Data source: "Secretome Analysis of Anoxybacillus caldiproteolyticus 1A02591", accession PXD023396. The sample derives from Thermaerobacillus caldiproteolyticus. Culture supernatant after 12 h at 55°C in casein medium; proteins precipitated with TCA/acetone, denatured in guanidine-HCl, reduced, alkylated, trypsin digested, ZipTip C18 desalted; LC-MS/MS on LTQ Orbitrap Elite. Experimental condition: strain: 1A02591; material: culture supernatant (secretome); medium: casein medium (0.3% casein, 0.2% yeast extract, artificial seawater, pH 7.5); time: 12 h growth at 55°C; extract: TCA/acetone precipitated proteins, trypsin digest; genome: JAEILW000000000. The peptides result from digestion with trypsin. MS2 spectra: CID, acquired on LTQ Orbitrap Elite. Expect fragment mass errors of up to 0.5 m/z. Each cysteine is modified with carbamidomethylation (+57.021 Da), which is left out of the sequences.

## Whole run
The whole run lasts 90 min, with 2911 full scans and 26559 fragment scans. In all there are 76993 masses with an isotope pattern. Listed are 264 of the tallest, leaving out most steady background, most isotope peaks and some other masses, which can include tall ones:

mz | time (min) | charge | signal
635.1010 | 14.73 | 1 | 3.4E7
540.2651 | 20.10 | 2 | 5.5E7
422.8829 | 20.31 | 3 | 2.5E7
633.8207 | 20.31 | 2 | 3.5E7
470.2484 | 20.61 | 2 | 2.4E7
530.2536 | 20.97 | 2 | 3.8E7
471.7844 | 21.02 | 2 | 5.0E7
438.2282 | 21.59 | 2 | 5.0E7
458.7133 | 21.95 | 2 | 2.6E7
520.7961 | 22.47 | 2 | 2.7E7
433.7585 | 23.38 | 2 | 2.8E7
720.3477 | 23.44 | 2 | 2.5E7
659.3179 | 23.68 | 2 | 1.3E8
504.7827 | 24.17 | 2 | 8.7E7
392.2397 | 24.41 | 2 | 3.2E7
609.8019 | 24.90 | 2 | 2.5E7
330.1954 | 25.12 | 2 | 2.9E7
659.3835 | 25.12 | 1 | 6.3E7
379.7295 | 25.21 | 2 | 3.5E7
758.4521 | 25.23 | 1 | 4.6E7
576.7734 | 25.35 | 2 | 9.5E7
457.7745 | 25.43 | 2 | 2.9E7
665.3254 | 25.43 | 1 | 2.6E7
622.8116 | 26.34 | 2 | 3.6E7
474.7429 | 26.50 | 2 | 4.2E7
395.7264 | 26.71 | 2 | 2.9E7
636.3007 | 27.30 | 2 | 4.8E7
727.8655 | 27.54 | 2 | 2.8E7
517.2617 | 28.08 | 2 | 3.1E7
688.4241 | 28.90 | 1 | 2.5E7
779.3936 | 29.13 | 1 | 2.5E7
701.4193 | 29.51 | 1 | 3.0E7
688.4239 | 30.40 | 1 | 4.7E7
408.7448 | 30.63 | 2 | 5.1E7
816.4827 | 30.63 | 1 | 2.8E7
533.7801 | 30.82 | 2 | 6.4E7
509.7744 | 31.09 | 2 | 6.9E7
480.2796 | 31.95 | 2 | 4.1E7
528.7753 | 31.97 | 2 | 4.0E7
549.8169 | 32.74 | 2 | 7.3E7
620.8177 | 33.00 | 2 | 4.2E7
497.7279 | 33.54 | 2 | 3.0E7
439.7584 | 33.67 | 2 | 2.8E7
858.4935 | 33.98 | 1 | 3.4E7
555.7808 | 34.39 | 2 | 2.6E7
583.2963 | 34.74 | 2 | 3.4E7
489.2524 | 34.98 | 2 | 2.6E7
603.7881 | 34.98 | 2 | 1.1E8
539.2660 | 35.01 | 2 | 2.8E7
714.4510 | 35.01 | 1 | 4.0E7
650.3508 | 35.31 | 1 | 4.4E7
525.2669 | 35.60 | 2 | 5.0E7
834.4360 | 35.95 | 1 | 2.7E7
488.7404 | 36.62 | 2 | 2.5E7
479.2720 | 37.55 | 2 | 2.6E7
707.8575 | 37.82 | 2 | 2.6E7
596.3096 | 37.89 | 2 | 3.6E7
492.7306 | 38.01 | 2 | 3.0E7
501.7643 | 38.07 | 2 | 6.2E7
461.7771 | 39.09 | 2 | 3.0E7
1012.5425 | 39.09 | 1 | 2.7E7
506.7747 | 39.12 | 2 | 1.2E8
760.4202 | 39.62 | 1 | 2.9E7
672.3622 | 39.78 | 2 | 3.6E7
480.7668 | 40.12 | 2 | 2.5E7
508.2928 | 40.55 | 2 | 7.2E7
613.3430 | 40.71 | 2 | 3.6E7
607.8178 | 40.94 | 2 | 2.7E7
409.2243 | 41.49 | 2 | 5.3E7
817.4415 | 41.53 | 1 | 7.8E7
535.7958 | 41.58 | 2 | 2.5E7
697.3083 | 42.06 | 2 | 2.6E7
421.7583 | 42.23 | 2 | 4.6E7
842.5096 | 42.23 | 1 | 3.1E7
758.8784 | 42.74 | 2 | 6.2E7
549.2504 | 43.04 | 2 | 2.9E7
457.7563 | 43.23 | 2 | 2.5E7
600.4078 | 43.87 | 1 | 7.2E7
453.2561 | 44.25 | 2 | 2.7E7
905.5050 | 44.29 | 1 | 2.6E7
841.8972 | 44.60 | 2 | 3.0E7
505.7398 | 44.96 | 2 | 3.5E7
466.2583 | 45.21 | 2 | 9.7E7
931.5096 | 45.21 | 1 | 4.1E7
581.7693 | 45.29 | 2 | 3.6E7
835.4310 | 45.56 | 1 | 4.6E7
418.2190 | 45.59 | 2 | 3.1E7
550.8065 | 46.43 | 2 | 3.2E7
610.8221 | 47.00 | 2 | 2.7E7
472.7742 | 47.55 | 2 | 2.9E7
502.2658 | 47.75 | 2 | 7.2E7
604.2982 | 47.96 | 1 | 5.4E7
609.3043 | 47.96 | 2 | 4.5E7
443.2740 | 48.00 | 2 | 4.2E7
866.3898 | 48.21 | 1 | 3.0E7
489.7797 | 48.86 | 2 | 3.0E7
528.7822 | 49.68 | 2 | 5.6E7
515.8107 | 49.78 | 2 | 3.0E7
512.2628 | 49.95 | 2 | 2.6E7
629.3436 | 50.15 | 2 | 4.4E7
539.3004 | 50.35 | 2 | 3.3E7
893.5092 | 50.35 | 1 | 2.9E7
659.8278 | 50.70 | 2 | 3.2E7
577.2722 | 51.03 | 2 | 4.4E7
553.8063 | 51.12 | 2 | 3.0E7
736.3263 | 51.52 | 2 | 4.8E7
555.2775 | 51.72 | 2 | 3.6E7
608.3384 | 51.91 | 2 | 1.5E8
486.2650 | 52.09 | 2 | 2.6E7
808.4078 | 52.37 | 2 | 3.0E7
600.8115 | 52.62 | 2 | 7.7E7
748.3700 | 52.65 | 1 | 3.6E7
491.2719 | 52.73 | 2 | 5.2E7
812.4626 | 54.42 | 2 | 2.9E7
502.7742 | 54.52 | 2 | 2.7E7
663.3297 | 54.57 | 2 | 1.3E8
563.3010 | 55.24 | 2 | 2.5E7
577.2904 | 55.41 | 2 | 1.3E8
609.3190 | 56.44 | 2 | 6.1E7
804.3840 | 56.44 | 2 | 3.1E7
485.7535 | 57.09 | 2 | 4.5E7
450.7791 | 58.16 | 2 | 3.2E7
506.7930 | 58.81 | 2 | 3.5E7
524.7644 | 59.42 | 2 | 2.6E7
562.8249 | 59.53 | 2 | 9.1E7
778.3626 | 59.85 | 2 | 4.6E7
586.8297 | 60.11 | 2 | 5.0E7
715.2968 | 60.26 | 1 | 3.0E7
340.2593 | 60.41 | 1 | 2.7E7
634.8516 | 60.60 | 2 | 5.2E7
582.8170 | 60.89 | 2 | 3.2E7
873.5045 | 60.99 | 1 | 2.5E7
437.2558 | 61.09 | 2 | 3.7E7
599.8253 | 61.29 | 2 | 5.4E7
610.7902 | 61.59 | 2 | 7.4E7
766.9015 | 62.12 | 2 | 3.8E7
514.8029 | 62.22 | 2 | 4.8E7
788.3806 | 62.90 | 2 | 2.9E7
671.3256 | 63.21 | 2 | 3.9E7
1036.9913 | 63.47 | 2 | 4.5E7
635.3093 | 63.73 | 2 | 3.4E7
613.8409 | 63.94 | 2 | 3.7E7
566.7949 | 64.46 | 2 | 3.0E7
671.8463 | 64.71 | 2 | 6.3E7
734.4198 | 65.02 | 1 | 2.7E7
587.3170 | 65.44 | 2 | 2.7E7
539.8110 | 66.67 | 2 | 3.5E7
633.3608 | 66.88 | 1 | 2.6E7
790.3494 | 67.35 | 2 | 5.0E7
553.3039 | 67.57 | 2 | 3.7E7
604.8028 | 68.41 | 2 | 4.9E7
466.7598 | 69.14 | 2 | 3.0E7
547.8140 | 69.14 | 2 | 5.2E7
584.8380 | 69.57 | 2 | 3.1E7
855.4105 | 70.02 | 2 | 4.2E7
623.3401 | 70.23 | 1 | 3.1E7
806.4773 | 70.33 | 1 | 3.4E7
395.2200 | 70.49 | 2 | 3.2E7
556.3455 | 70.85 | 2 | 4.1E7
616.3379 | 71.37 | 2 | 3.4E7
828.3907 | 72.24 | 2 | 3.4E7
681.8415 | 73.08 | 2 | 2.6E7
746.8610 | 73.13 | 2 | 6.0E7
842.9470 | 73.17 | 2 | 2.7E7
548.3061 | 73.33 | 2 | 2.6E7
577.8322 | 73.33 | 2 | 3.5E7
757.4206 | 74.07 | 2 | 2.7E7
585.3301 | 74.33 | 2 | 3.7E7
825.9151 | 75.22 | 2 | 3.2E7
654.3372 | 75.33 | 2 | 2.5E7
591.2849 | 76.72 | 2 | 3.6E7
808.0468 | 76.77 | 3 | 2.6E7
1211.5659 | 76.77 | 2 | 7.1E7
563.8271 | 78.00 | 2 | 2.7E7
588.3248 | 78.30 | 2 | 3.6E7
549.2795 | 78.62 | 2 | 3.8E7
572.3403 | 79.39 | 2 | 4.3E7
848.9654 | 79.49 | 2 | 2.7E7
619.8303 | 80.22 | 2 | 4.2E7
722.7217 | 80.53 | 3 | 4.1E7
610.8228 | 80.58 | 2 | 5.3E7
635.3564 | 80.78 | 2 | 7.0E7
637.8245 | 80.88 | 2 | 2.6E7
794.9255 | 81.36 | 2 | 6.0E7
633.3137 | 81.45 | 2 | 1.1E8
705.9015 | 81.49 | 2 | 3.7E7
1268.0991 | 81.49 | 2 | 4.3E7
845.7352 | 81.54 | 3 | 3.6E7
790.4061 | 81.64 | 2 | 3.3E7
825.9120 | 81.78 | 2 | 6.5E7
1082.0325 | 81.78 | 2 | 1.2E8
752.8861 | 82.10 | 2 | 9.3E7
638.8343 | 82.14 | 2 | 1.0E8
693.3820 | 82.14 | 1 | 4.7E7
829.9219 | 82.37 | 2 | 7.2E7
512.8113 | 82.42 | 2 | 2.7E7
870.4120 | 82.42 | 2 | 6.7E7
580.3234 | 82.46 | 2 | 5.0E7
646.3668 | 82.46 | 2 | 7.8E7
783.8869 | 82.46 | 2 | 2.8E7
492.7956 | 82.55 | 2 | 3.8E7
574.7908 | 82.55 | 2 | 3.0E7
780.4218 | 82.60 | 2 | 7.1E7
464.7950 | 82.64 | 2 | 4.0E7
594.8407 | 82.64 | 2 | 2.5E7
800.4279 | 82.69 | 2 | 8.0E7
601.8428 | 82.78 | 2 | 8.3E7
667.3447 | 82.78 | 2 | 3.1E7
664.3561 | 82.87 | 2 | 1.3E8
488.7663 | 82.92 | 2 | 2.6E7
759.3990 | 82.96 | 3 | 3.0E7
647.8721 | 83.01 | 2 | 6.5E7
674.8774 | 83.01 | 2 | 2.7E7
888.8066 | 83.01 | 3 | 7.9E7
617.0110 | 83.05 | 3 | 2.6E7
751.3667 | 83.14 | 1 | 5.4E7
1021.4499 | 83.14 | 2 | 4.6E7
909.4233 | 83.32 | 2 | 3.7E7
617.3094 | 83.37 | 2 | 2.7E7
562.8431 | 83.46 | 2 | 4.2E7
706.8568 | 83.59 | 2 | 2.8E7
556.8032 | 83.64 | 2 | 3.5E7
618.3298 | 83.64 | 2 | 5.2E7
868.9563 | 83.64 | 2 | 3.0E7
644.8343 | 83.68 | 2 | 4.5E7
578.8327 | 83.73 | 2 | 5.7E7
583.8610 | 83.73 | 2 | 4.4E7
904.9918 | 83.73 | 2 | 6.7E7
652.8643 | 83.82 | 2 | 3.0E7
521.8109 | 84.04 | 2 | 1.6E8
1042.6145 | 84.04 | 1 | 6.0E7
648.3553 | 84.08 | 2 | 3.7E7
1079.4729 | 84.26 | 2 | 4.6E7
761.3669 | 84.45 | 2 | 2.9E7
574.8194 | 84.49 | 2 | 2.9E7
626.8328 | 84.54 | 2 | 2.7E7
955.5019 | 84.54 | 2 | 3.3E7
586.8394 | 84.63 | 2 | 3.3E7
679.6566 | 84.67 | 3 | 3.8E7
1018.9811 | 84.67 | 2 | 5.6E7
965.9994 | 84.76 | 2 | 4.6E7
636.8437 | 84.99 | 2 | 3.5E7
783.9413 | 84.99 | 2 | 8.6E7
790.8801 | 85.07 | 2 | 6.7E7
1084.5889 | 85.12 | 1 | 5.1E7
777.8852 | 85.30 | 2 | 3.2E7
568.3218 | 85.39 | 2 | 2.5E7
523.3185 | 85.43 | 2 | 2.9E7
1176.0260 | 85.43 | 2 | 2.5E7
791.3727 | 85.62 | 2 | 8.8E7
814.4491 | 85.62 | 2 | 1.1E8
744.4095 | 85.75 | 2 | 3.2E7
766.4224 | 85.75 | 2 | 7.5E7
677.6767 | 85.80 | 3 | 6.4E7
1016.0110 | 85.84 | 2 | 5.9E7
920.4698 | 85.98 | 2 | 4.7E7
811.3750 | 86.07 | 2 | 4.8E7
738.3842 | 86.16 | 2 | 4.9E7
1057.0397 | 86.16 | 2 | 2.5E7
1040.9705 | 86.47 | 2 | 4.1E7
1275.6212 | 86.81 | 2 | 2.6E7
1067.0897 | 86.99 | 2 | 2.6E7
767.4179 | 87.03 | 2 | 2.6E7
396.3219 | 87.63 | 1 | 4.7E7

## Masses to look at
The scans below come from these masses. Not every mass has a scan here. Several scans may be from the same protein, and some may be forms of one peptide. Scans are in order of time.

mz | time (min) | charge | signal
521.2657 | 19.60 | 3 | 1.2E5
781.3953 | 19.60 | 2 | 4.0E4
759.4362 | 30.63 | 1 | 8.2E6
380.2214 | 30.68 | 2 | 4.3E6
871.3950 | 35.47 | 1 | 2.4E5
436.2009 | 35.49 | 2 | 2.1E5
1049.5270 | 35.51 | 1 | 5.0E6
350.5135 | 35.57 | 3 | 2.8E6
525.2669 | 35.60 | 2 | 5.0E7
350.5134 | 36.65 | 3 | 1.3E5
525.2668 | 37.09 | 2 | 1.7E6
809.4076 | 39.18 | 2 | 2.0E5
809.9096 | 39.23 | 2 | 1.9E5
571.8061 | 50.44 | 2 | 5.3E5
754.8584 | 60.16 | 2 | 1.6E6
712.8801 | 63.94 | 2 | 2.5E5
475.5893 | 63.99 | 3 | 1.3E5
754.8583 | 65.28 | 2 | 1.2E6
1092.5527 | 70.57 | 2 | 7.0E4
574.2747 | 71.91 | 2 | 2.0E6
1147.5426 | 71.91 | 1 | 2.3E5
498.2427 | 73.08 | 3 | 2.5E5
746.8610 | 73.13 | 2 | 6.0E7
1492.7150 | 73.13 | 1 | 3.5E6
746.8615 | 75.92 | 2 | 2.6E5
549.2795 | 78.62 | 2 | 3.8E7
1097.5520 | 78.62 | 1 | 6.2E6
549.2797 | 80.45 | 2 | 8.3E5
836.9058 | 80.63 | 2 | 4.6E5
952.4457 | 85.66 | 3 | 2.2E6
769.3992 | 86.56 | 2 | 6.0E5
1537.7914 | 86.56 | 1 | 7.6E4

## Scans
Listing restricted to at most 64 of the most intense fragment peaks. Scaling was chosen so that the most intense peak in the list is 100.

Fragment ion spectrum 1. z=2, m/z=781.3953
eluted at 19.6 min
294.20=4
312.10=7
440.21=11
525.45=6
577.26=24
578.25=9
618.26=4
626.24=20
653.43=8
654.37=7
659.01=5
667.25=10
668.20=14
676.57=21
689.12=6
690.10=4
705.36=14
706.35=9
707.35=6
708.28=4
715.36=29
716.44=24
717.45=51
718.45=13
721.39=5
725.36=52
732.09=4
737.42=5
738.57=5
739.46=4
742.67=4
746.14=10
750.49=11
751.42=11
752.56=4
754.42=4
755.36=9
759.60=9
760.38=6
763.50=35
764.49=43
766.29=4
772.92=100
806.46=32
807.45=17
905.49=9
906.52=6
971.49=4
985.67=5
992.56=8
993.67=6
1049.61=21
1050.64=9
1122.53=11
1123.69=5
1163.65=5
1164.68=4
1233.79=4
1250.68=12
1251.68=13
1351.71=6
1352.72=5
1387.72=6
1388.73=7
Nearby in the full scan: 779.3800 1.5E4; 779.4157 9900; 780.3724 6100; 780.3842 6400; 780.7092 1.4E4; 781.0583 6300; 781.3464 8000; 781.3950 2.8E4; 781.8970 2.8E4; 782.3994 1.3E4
Annotated peaks:
  440.21 y3 +QHR
  577.26 y4 +H
  705.36 y5 +Q
  806.46 y6 +T
  905.49 y7 +V
  992.56 y8 +S
  1049.61 y9 +G
  525.45 y9(2+)
  1163.65 y10 +N
  1351.71 y12 +TS
  676.57 y12(2+)
  985.67 b10
  1122.53 b11 +H
  1387.72 b13 +QH
  738.57 b8-H2O
  626.24 y11(2+) or b12(2+)
  1250.68 y11 or b12
  578.25 y4 isotope
  807.45 y6 isotope
  906.52 y7 isotope
  993.67 y8 isotope
  1050.64 y9 isotope
  1123.69 b11 isotope
  1164.68 y10 isotope
  1352.72 y12 isotope
Best match: LPTSNGSVTQHQHR
Match probability: 0.99
Alternative assignments: none close

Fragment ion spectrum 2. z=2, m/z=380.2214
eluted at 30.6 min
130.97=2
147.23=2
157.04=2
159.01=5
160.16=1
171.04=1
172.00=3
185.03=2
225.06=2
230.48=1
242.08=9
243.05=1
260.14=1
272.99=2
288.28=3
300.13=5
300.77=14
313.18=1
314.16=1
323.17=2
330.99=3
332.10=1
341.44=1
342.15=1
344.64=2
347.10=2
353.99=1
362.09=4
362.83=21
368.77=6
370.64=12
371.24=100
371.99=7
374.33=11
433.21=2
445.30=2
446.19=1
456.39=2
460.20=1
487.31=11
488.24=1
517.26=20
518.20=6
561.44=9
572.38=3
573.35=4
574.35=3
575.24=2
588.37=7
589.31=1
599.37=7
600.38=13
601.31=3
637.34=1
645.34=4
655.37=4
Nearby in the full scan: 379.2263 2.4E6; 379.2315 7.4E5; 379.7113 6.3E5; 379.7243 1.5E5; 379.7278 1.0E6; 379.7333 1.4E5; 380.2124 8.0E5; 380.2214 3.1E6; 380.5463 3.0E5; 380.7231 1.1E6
Annotated peaks:
  374.33 y3 +NIK
  487.31 y4 +I
  588.37 y5 +T
  645.34 y6 +G
  172.00 b2 +NG
  272.99 b3 +T
  371.24 p-H2O(2+)
  488.24 y4 isotope
  589.31 y5 isotope
Best match: NGTINIK
Match probability: 0.98
Alternative assignments: none close

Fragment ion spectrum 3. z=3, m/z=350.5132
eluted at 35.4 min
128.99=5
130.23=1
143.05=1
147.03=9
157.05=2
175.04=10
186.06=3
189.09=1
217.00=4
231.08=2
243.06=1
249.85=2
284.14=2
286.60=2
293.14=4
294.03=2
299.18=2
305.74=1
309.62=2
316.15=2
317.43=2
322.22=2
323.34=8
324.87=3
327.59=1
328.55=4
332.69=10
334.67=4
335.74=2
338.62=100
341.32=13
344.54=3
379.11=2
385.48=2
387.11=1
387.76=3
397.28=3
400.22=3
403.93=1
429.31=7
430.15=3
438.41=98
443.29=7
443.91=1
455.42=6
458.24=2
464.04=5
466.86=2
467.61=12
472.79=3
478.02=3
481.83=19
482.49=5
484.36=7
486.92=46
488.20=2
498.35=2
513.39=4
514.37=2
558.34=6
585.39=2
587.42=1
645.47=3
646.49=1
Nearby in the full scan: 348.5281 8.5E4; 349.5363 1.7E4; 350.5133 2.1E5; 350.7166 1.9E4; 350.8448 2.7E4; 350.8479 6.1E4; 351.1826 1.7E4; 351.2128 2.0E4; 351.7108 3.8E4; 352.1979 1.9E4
Annotated peaks:
  397.28 y3 +LHK
  645.47 y5 +FT
  323.34 y5(2+)
  387.76 y6(2+) +E
  438.41 y7(2+) +T
  481.83 y8(2+) +S
  175.04 b2 +SS
  147.03 y1 or a2
  646.49 y5 isotope
Best match: SSTEFTLHK
Match probability: 0.99
Alternative assignments: none close

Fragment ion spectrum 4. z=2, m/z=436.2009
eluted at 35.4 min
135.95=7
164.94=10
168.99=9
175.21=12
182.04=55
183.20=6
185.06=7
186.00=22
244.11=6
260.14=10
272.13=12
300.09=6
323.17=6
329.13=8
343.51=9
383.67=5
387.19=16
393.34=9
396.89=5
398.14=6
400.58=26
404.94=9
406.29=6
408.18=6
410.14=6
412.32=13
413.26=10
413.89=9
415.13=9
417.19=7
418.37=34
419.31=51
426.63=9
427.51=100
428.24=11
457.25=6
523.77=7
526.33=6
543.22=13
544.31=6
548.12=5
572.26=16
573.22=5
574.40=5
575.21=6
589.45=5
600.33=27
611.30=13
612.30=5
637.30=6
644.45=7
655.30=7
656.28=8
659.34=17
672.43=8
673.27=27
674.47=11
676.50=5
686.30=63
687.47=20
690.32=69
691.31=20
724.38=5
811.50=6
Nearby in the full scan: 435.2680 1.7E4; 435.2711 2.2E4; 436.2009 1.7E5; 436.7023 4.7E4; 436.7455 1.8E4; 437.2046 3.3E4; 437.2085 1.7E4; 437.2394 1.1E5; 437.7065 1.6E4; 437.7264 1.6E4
Annotated peaks:
  182.04 y1 +Y
  329.13 y2 +F
  457.25 y3 +K
  572.26 y4 +D
  686.30 y5 +N
  400.58 y6(2+) +N
  186.00 b2 +AN
  300.09 b3 +N
  543.22 b5 +DK
  690.32 b6 +F
  168.99 b2-NH3
  398.14 b4-NH3
  673.27 b6-NH3
  272.13 a3
  387.19 a4
  427.51 p-H2O(2+)
  544.31 b5 isotope
  573.22 y4 isotope
  687.47 y5 isotope
  691.31 b6 isotope
Best match: ANNDKFY
Match probability: 0.99
Alternative assignments: none close

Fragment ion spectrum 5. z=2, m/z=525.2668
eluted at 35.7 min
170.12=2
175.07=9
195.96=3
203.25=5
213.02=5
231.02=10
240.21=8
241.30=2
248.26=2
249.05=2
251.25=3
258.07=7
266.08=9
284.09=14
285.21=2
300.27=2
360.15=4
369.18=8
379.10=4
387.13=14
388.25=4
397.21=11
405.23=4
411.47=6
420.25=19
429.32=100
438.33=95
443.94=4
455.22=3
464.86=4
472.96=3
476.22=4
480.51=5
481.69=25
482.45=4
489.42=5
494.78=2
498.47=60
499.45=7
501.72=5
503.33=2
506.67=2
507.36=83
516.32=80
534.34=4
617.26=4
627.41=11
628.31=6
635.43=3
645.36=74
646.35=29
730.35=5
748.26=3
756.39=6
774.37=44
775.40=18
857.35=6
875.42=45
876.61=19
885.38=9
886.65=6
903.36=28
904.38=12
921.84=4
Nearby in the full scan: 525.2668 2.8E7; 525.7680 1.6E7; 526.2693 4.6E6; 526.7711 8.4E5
The same neutral mass as scan 3, in a different charge state and at about the same time. Shared peaks include that scan's b2, y3, y5, y7(2+) and y8(2+).
Annotated peaks:
  284.09 y2 +HK
  397.21 y3 +L
  498.47 y4 +T
  645.36 y5 +F
  774.37 y6 +E
  875.42 y7 +T
  438.33 y7(2+)
  481.69 y8(2+) +S
  175.07 b2 +SS
  405.23 b4 +TE
  903.36 b8
  266.08 y2-H2O
  627.41 y5-H2O
  756.39 y6-H2O
  857.35 y7-H2O
  429.32 y7-H2O(2+)
  258.07 b3-H2O
  387.13 b4-H2O
  748.26 b7-H2O
  885.38 b8-H2O
  516.32 p-H2O(2+)
  388.25 b4-H2O isotope
  499.45 y4 isotope
  646.35 y5 isotope
  775.40 y6 isotope
  876.61 y7 isotope
  904.38 b8 isotope
Best match: SSTEFTLHK
Match probability: 0.99
Alternative assignments: none close

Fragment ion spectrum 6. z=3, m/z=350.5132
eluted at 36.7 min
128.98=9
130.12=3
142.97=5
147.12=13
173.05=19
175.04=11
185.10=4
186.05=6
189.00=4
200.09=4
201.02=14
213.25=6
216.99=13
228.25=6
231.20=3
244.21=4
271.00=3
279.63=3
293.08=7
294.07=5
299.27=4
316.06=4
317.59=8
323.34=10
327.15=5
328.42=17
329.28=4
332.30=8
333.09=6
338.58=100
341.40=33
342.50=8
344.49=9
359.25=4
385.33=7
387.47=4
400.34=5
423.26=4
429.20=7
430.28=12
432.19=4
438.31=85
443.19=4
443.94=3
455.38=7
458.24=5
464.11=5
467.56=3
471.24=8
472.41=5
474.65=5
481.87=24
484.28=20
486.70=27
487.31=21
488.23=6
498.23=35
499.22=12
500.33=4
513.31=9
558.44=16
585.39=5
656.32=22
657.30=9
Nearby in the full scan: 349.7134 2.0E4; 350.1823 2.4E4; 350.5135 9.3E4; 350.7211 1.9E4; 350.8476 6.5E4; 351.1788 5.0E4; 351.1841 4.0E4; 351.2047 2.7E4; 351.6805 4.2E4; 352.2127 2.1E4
Same precursor as scan 3. Shared peaks include that scan's b2, y5(2+), y7(2+) and y8(2+).
Annotated peaks:
  147.12 y1 +K
  498.23 y4 +TLH
  323.34 y5(2+) +F
  438.31 y7(2+) +TE
  481.87 y8(2+) +S
  175.04 b2 +SS
  128.98 y1-H2O
  344.49 p-H2O(3+)
  499.22 y4 isotope
Best match: SSTEFTLHK
Match probability: 0.99
Alternative assignments: none close

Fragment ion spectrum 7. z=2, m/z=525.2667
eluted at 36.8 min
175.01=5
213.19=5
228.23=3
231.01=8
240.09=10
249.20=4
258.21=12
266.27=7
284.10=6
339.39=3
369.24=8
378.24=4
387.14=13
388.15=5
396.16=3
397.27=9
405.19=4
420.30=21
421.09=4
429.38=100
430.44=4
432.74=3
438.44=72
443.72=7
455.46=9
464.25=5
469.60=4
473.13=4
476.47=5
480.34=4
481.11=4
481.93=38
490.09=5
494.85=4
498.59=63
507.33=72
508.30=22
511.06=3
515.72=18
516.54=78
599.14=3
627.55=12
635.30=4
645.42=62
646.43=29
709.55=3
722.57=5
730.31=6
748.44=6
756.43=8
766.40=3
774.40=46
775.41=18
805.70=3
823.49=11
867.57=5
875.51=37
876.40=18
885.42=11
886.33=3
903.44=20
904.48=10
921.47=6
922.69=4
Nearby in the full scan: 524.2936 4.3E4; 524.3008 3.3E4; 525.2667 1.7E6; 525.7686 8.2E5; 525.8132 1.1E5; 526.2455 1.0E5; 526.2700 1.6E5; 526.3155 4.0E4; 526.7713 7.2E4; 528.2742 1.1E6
The same precursor as scan 5. The peaks in common include scan 5's b8, y2, y3, y5, y6, y7, y7(2+) and y8(2+).
Annotated peaks:
  284.10 y2 +HK
  397.27 y3 +L
  645.42 y5 +FT
  774.40 y6 +E
  875.51 y7 +T
  438.44 y7(2+)
  481.93 y8(2+) +S
  175.01 b2 +SS
  405.19 b4 +TE
  766.40 b7 +FTL
  903.44 b8 +H
  266.27 y2-H2O
  480.34 y4-H2O
  756.43 y6-H2O
  429.38 y7-H2O(2+)
  258.21 b3-H2O
  387.14 b4-H2O
  635.30 b6-H2O
  748.44 b7-H2O
  885.42 b8-H2O
  516.54 p-H2O(2+)
  646.43 y5 isotope
  775.41 y6 isotope
  876.40 y7 isotope
  886.33 b8-H2O isotope
  904.48 b8 isotope
Best match: SSTEFTLHK
Match probability: 0.99
Alternative assignments: none close

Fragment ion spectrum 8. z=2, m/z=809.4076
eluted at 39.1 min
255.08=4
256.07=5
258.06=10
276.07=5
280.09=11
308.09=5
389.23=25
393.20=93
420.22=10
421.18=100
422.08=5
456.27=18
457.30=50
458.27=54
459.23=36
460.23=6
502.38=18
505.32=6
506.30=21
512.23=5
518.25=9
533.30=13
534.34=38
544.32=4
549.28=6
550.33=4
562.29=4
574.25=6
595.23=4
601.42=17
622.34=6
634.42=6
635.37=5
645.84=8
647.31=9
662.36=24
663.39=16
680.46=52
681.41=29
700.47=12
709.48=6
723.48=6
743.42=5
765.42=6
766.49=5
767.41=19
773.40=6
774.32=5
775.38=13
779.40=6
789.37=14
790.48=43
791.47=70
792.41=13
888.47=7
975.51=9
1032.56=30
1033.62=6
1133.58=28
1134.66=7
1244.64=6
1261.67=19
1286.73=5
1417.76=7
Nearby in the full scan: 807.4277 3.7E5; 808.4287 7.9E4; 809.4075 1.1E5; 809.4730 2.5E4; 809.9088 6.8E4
Annotated peaks:
  518.25 y5
  647.31 y6 +E
  775.38 y7 +Q
  888.47 y8 +I
  975.51 y9 +S
  1032.56 y10 +G
  1133.58 y11 +T
  1261.67 y12 +Q
  1417.76 y14 +GV
  709.48 y14(2+)
  258.06 b3 +TVG
  1286.73 b13
  1244.64 y12-NH3
  700.47 y14-H2O(2+)
  457.30 a5
  1033.62 y10 isotope
  1134.66 y11 isotope
Best match: TVGVQTGSIQEGEANK
Match probability: 0.99
Alternative assignments: none close

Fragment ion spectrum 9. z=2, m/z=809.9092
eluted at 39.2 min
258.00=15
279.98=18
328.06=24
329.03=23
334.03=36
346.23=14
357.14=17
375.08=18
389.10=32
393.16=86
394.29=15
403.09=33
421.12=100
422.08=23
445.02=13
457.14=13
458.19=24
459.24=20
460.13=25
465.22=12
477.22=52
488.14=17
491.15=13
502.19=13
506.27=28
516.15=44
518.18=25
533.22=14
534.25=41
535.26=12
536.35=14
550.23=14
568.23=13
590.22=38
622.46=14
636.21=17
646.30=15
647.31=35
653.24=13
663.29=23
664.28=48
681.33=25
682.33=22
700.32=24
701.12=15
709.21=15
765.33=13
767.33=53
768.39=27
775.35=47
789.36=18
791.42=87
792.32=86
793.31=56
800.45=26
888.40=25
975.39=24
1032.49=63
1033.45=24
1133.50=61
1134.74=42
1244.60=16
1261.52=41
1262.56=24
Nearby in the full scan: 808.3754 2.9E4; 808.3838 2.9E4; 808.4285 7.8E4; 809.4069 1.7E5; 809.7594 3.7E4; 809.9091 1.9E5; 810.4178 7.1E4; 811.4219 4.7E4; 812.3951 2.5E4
Annotated peaks:
  518.18 y5
  647.31 y6 +E
  775.35 y7 +Q
  888.40 y8 +I
  975.39 y9 +S
  488.14 y9(2+)
  1032.49 y10 +G
  1133.50 y11 +T
  1261.52 y12 +Q
  258.00 b3 +TVG
  357.14 b4 +V
  1244.60 y12-NH3
  568.23 b6-H2O
  800.45 p-H2O(2+)
  1033.45 y10 isotope
  1262.56 y12 isotope
Best match: TVGVQTGSIQEGEANK via the M+1 peak
Match probability: 0.99
Alternative assignments: none close

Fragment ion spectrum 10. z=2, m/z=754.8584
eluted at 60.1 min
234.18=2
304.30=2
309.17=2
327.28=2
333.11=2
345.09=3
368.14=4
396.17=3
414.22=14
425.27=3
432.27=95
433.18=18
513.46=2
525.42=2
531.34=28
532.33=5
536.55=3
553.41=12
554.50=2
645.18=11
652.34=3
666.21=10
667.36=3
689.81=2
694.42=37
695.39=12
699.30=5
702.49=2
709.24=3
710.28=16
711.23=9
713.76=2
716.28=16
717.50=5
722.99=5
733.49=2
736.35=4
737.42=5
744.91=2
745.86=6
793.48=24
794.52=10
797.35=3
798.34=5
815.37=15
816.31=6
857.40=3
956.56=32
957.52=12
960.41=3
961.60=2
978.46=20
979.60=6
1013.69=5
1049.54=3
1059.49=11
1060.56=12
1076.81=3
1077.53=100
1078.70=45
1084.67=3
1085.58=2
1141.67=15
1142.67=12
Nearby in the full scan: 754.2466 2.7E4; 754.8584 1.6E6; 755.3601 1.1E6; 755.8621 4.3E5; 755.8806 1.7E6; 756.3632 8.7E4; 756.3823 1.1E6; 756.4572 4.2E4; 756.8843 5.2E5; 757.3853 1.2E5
Annotated peaks:
  234.18 y2 +SK
  432.27 y4 +PT
  531.34 y5 +V
  694.42 y6 +Y
  793.48 y7 +V
  956.56 y8 +Y
  1084.67 y9 +Q
  1141.67 y10 +G
  645.18 y11(2+) +M(ox)
  368.14 b3 +GYM(ox)
  425.27 b4 +G
  553.41 b5 +Q
  716.28 b6 +Y
  815.37 b7 +V
  978.46 b8 +Y
  1077.53 b9 +V
  414.22 y4-H2O
  699.30 b6-NH3
  797.35 b7-H2O
  798.34 b7-NH3
  960.41 b8-H2O
  1059.49 b9-H2O
  1060.56 b9-NH3
  1049.54 a9
  745.86 p-H2O(2+)
  433.18 y4 isotope
  532.33 y5 isotope
  554.50 b5 isotope
  695.39 y6 isotope
  794.52 y7 isotope
  816.31 b7 isotope
  957.52 y8 isotope
  979.60 b8 isotope
  1078.70 b9 isotope
  1085.58 y9 isotope
  1142.67 y10 isotope
Best match: GYM(ox)GQYVYVPTSK
Match probability: 0.99
Alternative assignments: none close

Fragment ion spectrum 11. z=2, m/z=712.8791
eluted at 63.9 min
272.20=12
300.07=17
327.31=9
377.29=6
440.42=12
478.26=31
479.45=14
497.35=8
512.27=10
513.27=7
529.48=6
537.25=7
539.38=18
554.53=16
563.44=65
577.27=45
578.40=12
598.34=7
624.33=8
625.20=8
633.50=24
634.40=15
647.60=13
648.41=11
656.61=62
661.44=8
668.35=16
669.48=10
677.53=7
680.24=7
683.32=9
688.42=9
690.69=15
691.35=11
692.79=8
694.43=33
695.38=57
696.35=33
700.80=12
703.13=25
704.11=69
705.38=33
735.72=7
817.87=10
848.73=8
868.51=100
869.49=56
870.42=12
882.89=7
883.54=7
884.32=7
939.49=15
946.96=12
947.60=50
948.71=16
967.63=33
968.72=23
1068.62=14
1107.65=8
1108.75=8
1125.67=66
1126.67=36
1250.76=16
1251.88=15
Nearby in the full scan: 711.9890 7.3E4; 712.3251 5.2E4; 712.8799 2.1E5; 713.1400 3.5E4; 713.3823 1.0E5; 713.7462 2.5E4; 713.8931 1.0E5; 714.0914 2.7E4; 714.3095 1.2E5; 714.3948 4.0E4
Annotated peaks:
  377.29 y3 +SDR
  478.26 y4 +T
  577.27 y5 +V
  705.38 y6 +K
  868.51 y7 +Y
  967.63 y8 +V
  1068.62 y9 +T
  1125.67 y10 +G
  563.44 y10(2+)
  656.61 y11(2+) +W
  300.07 b2 +LW
  848.73 b7
  947.60 b8 +V
  1250.76 b11 +TSD
  688.42 y6-NH3
  440.42 b4-H2O
  539.38 b5-H2O
  529.48 a5
  272.20 a2 or y2-H2O
  704.11 p-H2O(2+)
  578.40 y5 isotope
  869.49 y7 isotope
  948.71 b8 isotope
  968.72 y8 isotope
  1126.67 y10 isotope
  1251.88 b11 isotope
Best match: LWGTVYKVTSDR
Match probability: 0.99
Alternative assignments: none close

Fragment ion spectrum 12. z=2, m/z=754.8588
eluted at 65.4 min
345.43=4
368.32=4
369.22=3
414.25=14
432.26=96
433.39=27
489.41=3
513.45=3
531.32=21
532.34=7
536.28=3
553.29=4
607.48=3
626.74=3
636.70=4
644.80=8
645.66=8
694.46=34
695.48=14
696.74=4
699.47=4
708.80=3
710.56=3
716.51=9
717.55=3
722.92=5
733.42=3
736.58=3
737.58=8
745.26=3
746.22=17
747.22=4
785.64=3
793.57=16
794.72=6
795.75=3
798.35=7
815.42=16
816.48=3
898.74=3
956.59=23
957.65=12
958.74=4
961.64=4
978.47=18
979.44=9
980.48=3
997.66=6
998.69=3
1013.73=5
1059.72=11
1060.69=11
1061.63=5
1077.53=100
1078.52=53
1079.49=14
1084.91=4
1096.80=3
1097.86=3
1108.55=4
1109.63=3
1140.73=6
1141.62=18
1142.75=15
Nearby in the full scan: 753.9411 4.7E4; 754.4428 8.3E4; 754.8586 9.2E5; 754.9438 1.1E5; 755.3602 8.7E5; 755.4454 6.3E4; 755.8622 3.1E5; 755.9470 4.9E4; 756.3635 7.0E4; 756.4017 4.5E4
The same precursor as scan 10, but 5 min later. The peaks in common include that scan's b9, y4, y5, y6, y7, y8, y10 and y11(2+).
Annotated peaks:
  432.26 y4
  531.32 y5 +V
  694.46 y6 +Y
  793.57 y7 +V
  956.59 y8 +Y
  1141.62 y10 +GQ
  644.80 y11(2+) +M(ox)
  368.32 b3 +GYM(ox)
  553.29 b5 +GQ
  815.42 b7 +YV
  978.47 b8 +Y
  1077.53 b9 +V
  414.25 y4-H2O
  513.45 y5-H2O
  536.28 b5-NH3
  798.35 b7-NH3
  746.22 p-H2O(2+)
  433.39 y4 isotope
  532.34 y5 isotope
  695.48 y6 isotope
  794.72 y7 isotope
  816.48 b7 isotope
  957.65 y8 isotope
  979.44 b8 isotope
  1078.52 b9 isotope
  1142.75 y10 isotope
Best match: GYM(ox)GQYVYVPTSK
Match probability: 0.99
Alternative assignments: none close

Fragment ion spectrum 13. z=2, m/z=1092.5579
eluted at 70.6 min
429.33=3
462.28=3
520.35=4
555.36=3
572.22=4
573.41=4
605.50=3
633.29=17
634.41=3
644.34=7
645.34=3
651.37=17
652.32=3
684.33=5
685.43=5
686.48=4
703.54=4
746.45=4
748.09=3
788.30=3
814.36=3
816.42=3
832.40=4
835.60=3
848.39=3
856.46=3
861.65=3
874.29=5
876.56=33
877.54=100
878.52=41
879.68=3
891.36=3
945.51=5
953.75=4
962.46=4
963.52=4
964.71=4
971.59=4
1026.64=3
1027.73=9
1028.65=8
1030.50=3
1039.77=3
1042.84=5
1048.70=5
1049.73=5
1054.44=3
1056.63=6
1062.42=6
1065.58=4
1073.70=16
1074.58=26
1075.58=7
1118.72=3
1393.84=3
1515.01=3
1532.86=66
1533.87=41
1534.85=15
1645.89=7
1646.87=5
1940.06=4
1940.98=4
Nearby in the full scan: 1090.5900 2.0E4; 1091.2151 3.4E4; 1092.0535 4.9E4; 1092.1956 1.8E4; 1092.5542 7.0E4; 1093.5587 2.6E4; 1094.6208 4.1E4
Annotated peaks:
  462.28 y4
  861.65 y9
  1118.72 y11 +QE
  1532.86 y15
  1645.89 y16 +I
  651.37 b6
  1065.58 b10
  1393.84 b13 +QEA
  1940.06 b19
  520.35 b5-H2O
  633.29 b6-H2O
  634.41 b6-H2O isotope
  652.32 b6 isotope
  1533.87 y15 isotope
  1646.87 y16 isotope
Best match: LEGHTIPTSEQEAGSAIAFPK via the M+1 peak
Match probability: 0.98
Alternative assignments: none close

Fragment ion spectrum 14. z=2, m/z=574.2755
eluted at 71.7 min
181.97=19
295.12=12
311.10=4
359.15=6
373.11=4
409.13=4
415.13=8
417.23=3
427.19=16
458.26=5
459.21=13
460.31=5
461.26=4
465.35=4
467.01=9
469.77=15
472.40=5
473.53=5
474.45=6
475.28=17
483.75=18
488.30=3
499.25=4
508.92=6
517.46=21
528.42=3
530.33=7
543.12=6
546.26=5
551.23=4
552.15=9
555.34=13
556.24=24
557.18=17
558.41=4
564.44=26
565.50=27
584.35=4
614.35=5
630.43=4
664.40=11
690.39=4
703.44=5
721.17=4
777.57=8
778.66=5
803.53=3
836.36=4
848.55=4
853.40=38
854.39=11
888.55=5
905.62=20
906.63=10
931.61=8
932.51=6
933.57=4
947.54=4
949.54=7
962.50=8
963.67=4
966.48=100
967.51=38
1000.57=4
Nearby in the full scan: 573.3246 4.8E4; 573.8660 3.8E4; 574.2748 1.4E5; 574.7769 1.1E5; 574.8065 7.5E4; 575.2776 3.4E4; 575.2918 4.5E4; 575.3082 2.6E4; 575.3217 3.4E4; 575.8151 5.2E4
Compared with scan 4, the neutral mass is about 276.15 Da heavier. Recurring here: that scan's b6 and y1. Shifted by that mass: scan 4's y4 to 848.55 (y6 here), y5 to 962.50 (y7 here).
Annotated peaks:
  181.97 y1 +Y
  295.12 y2 +I
  458.26 y3 +Y
  848.55 y6 +DKF
  962.50 y7 +N
  415.13 b4
  690.39 b6 +KF
  853.40 b7 +Y
  427.19 b7(2+)
  966.48 b8 +I
  483.75 b8(2+)
  836.36 b7-NH3
  949.54 b8-NH3
  565.50 p-H2O(2+)
  854.39 b7 isotope
  963.67 y7 isotope
  967.51 b8 isotope
Best match: ANNDKFYIY
Match probability: 0.99
Alternative assignments: none close

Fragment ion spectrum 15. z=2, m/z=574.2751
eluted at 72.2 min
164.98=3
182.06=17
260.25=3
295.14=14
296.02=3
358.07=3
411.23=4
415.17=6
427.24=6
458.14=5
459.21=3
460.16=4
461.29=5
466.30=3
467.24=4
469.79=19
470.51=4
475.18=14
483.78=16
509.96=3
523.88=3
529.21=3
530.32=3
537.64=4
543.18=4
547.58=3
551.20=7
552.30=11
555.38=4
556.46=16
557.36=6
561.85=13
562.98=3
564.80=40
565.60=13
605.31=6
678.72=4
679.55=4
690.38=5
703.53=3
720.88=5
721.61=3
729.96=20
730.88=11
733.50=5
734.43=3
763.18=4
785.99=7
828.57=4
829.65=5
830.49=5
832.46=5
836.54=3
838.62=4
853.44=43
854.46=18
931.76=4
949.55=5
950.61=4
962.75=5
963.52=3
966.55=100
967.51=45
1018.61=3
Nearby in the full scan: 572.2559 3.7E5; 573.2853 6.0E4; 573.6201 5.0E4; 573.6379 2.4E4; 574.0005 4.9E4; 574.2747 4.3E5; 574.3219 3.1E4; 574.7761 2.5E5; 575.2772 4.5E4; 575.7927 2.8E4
Same precursor as scan 14. Recurring here: scan 14's b4, b6, b7, b8, b8(2+), y1 and y2.
Annotated peaks:
  182.06 y1 +Y
  295.14 y2 +I
  605.31 y4 +FY
  733.50 y5 +K
  415.17 b4
  543.18 b5 +K
  690.38 b6 +F
  853.44 b7 +Y
  966.55 b8 +I
  483.78 b8(2+)
  949.55 b8-NH3
  564.80 p-H2O(2+)
  854.46 b7 isotope
  950.61 b8-NH3 isotope
  967.51 b8 isotope
Best match: ANNDKFYIY
Match probability: 0.99
Alternative assignments: none close

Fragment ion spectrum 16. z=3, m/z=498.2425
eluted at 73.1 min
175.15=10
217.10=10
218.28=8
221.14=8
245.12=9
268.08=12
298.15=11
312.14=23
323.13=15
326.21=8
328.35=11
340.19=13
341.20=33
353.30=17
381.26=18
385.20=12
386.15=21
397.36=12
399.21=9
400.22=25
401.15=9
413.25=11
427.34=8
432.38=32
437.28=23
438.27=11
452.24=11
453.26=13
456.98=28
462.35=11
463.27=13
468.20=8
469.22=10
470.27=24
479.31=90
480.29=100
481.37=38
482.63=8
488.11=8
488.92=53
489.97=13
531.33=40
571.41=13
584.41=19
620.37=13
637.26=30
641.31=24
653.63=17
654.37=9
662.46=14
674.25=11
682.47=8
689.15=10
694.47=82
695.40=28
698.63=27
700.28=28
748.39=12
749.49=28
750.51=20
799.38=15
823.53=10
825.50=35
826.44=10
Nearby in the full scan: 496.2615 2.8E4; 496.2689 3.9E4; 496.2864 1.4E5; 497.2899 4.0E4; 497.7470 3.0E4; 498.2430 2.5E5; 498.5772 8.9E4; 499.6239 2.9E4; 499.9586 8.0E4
Compared with scan 10, the neutral mass is about 16.00 Da lighter. Shared peaks include that scan's y4, y5 and y6. Moved by the same mass: that scan's b6 to 700.28, b7 to 799.38.
Annotated peaks:
  432.38 y4
  531.33 y5 +V
  694.47 y6 +Y
  397.36 y7(2+) +V
  221.14 b2 +GY
  700.28 b6
  799.38 b7 +V
  400.22 b7(2+)
  682.47 b6-H2O
  695.40 y6 isotope
Best match: GYMGQYVYVPTSK
Match probability: 0.98
Alternative assignments: none close

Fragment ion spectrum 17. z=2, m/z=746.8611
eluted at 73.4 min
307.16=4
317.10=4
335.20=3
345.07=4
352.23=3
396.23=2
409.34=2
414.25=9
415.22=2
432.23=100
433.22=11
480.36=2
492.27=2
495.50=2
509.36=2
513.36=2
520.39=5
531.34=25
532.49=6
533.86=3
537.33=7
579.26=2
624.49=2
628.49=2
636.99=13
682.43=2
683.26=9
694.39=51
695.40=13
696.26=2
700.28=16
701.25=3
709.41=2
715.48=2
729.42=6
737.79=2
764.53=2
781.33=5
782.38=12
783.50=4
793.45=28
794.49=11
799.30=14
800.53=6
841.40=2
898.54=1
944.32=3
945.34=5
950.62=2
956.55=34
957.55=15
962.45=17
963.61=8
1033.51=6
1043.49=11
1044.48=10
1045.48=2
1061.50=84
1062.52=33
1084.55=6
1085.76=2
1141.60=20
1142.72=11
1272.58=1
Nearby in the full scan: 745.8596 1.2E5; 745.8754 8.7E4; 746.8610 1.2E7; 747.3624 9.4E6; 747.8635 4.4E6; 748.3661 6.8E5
Same neutral mass as scan 16, in a different charge state and at about the same time. Shared peaks include scan 16's b6, b7, y4, y5 and y6.
Annotated peaks:
  335.20 y3 +TSK
  432.23 y4 +P
  531.34 y5 +V
  694.39 y6 +Y
  793.45 y7 +V
  956.55 y8 +Y
  1084.55 y9 +Q
  1141.60 y10 +G
  636.99 y11(2+) +M
  352.23 b3 +GYM
  537.33 b5 +GQ
  700.28 b6 +Y
  799.30 b7 +V
  962.45 b8 +Y
  1061.50 b9 +V
  317.10 y3-H2O
  414.25 y4-H2O
  682.43 b6-H2O
  683.26 b6-NH3
  781.33 b7-H2O
  782.38 b7-NH3
  944.32 b8-H2O
  945.34 b8-NH3
  1043.49 b9-H2O
  1033.51 a9
  737.79 p-H2O(2+)
  433.22 y4 isotope
  532.49 y5 isotope
  695.40 y6 isotope
  701.25 b6 isotope
  783.50 b7-NH3 isotope
  794.49 y7 isotope
  957.55 y8 isotope
  963.61 b8 isotope
  1062.52 b9 isotope
  1142.72 y10 isotope
Best match: GYMGQYVYVPTSK
Match probability: 0.99
Alternative assignments: none close

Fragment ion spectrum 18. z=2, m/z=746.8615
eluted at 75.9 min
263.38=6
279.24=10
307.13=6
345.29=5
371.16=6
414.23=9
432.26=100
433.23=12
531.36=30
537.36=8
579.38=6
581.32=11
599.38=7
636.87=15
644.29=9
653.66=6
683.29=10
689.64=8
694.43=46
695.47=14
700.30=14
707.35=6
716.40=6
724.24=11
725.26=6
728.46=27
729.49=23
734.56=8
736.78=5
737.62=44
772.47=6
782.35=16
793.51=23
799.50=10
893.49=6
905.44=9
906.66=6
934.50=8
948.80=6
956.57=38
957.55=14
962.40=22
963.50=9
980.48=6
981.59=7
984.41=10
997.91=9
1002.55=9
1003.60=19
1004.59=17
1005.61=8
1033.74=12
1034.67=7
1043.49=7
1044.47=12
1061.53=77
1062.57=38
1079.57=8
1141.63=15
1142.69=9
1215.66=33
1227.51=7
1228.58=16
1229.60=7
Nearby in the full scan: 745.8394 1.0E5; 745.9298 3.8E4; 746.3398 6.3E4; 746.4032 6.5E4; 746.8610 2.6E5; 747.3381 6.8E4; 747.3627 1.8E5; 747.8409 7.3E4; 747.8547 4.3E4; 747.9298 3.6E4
Same precursor as scan 17, but 2 min later. Recurring here: that scan's b9, y4, y5, y6, y7, y8, y10 and y11(2+).
Annotated peaks:
  432.26 y4
  531.36 y5 +V
  694.43 y6 +Y
  793.51 y7 +V
  956.57 y8 +Y
  1141.63 y10 +GQ
  636.87 y11(2+) +M
  537.36 b5
  700.30 b6 +Y
  799.50 b7 +V
  962.40 b8 +Y
  1061.53 b9 +V
  414.23 y4-H2O
  683.29 b6-NH3
  782.35 b7-NH3
  1043.49 b9-H2O
  1044.47 b9-NH3
  934.50 a8
  737.62 p-H2O(2+)
  433.23 y4 isotope
  695.47 y6 isotope
  957.55 y8 isotope
  963.50 b8 isotope
  1062.57 b9 isotope
  1142.69 y10 isotope
Best match: GYMGQYVYVPTSK
Match probability: 0.99
Alternative assignments: none close

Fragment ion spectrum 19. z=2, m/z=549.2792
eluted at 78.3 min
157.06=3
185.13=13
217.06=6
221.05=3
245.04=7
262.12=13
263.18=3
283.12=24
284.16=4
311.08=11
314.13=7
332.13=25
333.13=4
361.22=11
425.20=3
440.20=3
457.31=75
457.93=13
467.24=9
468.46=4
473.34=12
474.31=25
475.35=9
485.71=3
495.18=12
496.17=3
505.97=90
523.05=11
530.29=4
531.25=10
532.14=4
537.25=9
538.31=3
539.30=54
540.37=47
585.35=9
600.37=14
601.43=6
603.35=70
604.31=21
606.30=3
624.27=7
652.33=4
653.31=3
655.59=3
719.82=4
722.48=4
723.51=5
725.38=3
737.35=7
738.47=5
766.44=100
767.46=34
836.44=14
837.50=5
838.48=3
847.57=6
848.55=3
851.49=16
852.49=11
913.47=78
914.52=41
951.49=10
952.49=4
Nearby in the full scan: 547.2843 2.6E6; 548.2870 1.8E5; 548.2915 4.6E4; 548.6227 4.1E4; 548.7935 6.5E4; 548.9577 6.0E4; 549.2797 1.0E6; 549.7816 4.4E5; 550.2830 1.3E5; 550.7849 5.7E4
Annotated peaks:
  262.12 y2 +DK
  361.22 y3 +V
  474.31 y4 +L
  603.35 y5 +E
  766.44 y6 +Y
  913.47 y7 +F
  505.97 y8(2+) +P
  185.13 b2 +SP
  332.13 b3 +F
  495.18 b4 +Y
  624.27 b5 +E
  737.35 b6 +L
  836.44 b7 +V
  951.49 b8 +D
  245.04 y2-NH3
  585.35 y5-H2O
  314.13 b3-H2O
  606.30 b5-H2O
  157.06 a2
  467.24 a4
  457.31 y7(2+) or y4-NH3
  475.35 y4 isotope
  496.17 b4 isotope
  604.31 y5 isotope
  767.46 y6 isotope
  837.50 b7 isotope
  914.52 y7 isotope
  952.49 b8 isotope
Best match: SPFYELVDK
Match probability: 0.99
Alternative assignments: none close

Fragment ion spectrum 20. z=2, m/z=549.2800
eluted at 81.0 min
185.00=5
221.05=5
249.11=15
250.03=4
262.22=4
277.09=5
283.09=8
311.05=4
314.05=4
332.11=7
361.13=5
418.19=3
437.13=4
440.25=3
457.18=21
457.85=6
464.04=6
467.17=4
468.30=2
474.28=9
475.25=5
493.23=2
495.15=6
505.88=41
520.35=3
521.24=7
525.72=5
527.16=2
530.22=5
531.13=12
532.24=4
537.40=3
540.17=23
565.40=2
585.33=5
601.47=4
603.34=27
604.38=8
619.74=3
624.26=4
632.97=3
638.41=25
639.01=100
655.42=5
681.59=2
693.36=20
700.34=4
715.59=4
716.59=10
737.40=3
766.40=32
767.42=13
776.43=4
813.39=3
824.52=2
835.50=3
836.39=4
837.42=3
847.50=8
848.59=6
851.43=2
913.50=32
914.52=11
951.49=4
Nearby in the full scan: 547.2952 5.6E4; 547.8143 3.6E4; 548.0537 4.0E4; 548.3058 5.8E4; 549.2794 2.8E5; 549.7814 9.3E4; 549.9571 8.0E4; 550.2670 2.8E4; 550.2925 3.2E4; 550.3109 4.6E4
The same precursor as scan 19, but 3 min later. The peaks in common include scan 19's b8, y2, y3, y4, y5, y6, y7 and y8(2+).
Annotated peaks:
  262.22 y2 +DK
  361.13 y3 +V
  474.28 y4 +L
  603.34 y5 +E
  766.40 y6 +Y
  913.50 y7 +F
  505.88 y8(2+) +P
  185.00 b2 +SP
  332.11 b3 +F
  495.15 b4 +Y
  624.26 b5 +E
  737.40 b6 +L
  836.39 b7 +V
  951.49 b8 +D
  585.33 y5-H2O
  314.05 b3-H2O
  457.18 y7(2+) or y4-NH3
  540.17 p-H2O(2+)
  604.38 y5 isotope
  767.42 y6 isotope
  914.52 y7 isotope
Best match: SPFYELVDK
Match probability: 0.99
Alternative assignments: none close

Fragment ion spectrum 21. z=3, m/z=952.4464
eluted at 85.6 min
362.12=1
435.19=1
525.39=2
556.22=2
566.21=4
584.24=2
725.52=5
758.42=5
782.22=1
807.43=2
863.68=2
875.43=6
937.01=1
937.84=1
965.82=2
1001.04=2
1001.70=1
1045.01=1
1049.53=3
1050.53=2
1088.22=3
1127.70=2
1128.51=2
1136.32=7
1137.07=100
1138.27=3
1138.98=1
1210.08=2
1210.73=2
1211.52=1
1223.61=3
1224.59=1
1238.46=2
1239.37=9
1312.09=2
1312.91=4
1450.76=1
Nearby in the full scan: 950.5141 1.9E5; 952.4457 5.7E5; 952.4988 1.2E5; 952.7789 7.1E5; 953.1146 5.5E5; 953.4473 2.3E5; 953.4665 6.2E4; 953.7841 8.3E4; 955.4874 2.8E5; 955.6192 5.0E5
Annotated peaks:
  1049.53 y9
  525.39 y9(2+)
  725.52 y13(2+)
  863.68 y15(2+) +YL
  965.82 y17(2+) +GF
  1088.22 y20(2+) +SSA
  758.42 y21(3+) +P
  1210.08 y22(2+) +F
  1238.46 y23(2+) +G
  875.43 y24(3+) +F
  584.24 b5
  1127.70 y21-H2O(2+)
  566.21 b5-H2O
  1050.53 y9 isotope
Best match: MTFGFPSSAGFYLPTSN(deam)GSVTQHQHR
Match probability: 0.75
Alternative assignments: anything else (0.25)

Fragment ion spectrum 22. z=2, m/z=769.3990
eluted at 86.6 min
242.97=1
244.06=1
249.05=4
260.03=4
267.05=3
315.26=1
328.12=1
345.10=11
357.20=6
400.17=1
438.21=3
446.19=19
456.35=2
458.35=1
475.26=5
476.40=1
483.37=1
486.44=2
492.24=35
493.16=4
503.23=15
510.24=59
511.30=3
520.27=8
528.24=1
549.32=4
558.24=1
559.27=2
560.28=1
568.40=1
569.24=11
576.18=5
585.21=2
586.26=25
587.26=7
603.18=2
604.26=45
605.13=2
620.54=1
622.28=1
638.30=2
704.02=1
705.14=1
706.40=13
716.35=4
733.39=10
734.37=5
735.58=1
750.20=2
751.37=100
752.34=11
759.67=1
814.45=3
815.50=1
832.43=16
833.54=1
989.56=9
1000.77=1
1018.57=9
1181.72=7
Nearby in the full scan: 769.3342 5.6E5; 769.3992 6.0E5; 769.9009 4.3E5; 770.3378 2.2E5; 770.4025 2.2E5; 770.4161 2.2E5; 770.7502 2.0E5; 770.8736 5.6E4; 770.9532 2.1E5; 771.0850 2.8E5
Annotated peaks:
  260.03 y3 +AGL
  357.20 y4 +P
  520.27 y5 +Y
  706.40 y7 +SV
  989.56 y10 +PSV
  549.32 b5
  733.39 b7 +PS
  832.43 b8 +V
  1018.57 b10 +SV
  1181.72 b11 +Y
  503.23 y5-NH3
  716.35 b7-NH3
  814.45 b8-H2O
  249.05 a2
  734.37 b7 isotope
  833.54 b8 isotope
Best match: LYSGQPSVSVYPAGL
Match probability: 0.90
Alternative assignments: none close

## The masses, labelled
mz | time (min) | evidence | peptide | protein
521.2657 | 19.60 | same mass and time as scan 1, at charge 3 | LPTSNGSVTQHQHR | Uncharacterized protein (A0A7V9Z882)
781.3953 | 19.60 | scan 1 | LPTSNGSVTQHQHR | Uncharacterized protein (A0A7V9Z882)
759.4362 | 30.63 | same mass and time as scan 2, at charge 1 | NGTINIK | Uncharacterized protein (A0A7V9Z882)
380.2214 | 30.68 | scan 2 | NGTINIK | Uncharacterized protein (A0A7V9Z882)
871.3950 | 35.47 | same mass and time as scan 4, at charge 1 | ANNDKFY | Uncharacterized protein (A0A7V9Z882)
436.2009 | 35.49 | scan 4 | ANNDKFY | Uncharacterized protein (A0A7V9Z882)
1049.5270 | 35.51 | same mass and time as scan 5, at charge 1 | SSTEFTLHK | Uncharacterized protein (A0A7V9Z882)
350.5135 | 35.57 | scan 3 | SSTEFTLHK | Uncharacterized protein (A0A7V9Z882)
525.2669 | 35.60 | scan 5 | SSTEFTLHK | Uncharacterized protein (A0A7V9Z882)
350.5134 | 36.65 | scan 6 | SSTEFTLHK | Uncharacterized protein (A0A7V9Z882)
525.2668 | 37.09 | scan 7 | SSTEFTLHK | Uncharacterized protein (A0A7V9Z882)
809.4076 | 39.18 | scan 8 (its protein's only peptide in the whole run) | TVGVQTGSIQEGEANK | Polar amino acid transport system substrate-binding protein (A0A7V9Z3K4) (rests on one peptide)
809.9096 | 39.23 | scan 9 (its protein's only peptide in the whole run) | TVGVQTGSIQEGEANK via the M+1 peak | Polar amino acid transport system substrate-binding protein (A0A7V9Z3K4) (rests on one peptide)
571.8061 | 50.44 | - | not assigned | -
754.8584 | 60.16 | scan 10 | GYM(ox)GQYVYVPTSK | Uncharacterized protein (A0A7V9Z882)
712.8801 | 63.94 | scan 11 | LWGTVYKVTSDR | Uncharacterized protein (A0A7V9Z882)
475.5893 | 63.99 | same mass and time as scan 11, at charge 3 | LWGTVYKVTSDR | Uncharacterized protein (A0A7V9Z882)
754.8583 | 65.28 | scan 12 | GYM(ox)GQYVYVPTSK | Uncharacterized protein (A0A7V9Z882)
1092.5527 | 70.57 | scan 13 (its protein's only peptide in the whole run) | LEGHTIPTSEQEAGSAIAFPK via the M+1 peak | Polar amino acid transport system substrate-binding protein (A0A7V9Z3K4) (rests on one peptide)
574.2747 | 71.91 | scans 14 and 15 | ANNDKFYIY | Uncharacterized protein (A0A7V9Z882)
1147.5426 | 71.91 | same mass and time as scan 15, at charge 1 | ANNDKFYIY | Uncharacterized protein (A0A7V9Z882)
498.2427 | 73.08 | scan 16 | GYMGQYVYVPTSK | Uncharacterized protein (A0A7V9Z882)
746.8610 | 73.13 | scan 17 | GYMGQYVYVPTSK | Uncharacterized protein (A0A7V9Z882)
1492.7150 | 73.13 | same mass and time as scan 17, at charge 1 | GYMGQYVYVPTSK | Uncharacterized protein (A0A7V9Z882)
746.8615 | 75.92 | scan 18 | GYMGQYVYVPTSK | Uncharacterized protein (A0A7V9Z882)
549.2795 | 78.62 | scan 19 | SPFYELVDK | Uncharacterized protein (A0A7V9Z882)
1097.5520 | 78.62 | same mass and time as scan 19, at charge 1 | SPFYELVDK | Uncharacterized protein (A0A7V9Z882)
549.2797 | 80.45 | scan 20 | SPFYELVDK | Uncharacterized protein (A0A7V9Z882)
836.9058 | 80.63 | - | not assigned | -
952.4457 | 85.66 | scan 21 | MTFGFPSSAGFYLPTSN(deam)GSVTQHQHR (uncertain) | Uncharacterized protein (A0A7V9Z882), if the peptide is right
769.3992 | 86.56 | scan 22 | LYSGQPSVSVYPAGL | Uncharacterized protein (A0A7V9Z882)
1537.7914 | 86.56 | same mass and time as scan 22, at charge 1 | LYSGQPSVSVYPAGL | Uncharacterized protein (A0A7V9Z882)

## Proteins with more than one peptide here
- Scans 1, 2, 3, 4, 5, 6, 7, 10, 11, 12, 14, 15, 16, 17, 18, 19, 20 and 22: 9 peptides of Uncharacterized protein (HNR31_002583, A0A7V9Z882, Thermaerobacillus caldiproteolyticus). These scans cover residues 107-127, 135-143, 156-169, 206-234 and 241-255 of its 274 residues. Scan 21 may belong here too.
- Scans 8, 9 and 13: 2 peptides of Polar amino acid transport system substrate-binding protein (HNR31_000128, A0A7V9Z3K4, Thermaerobacillus caldiproteolyticus). These scans cover residues 148-163 and 211-231 of its 263 residues.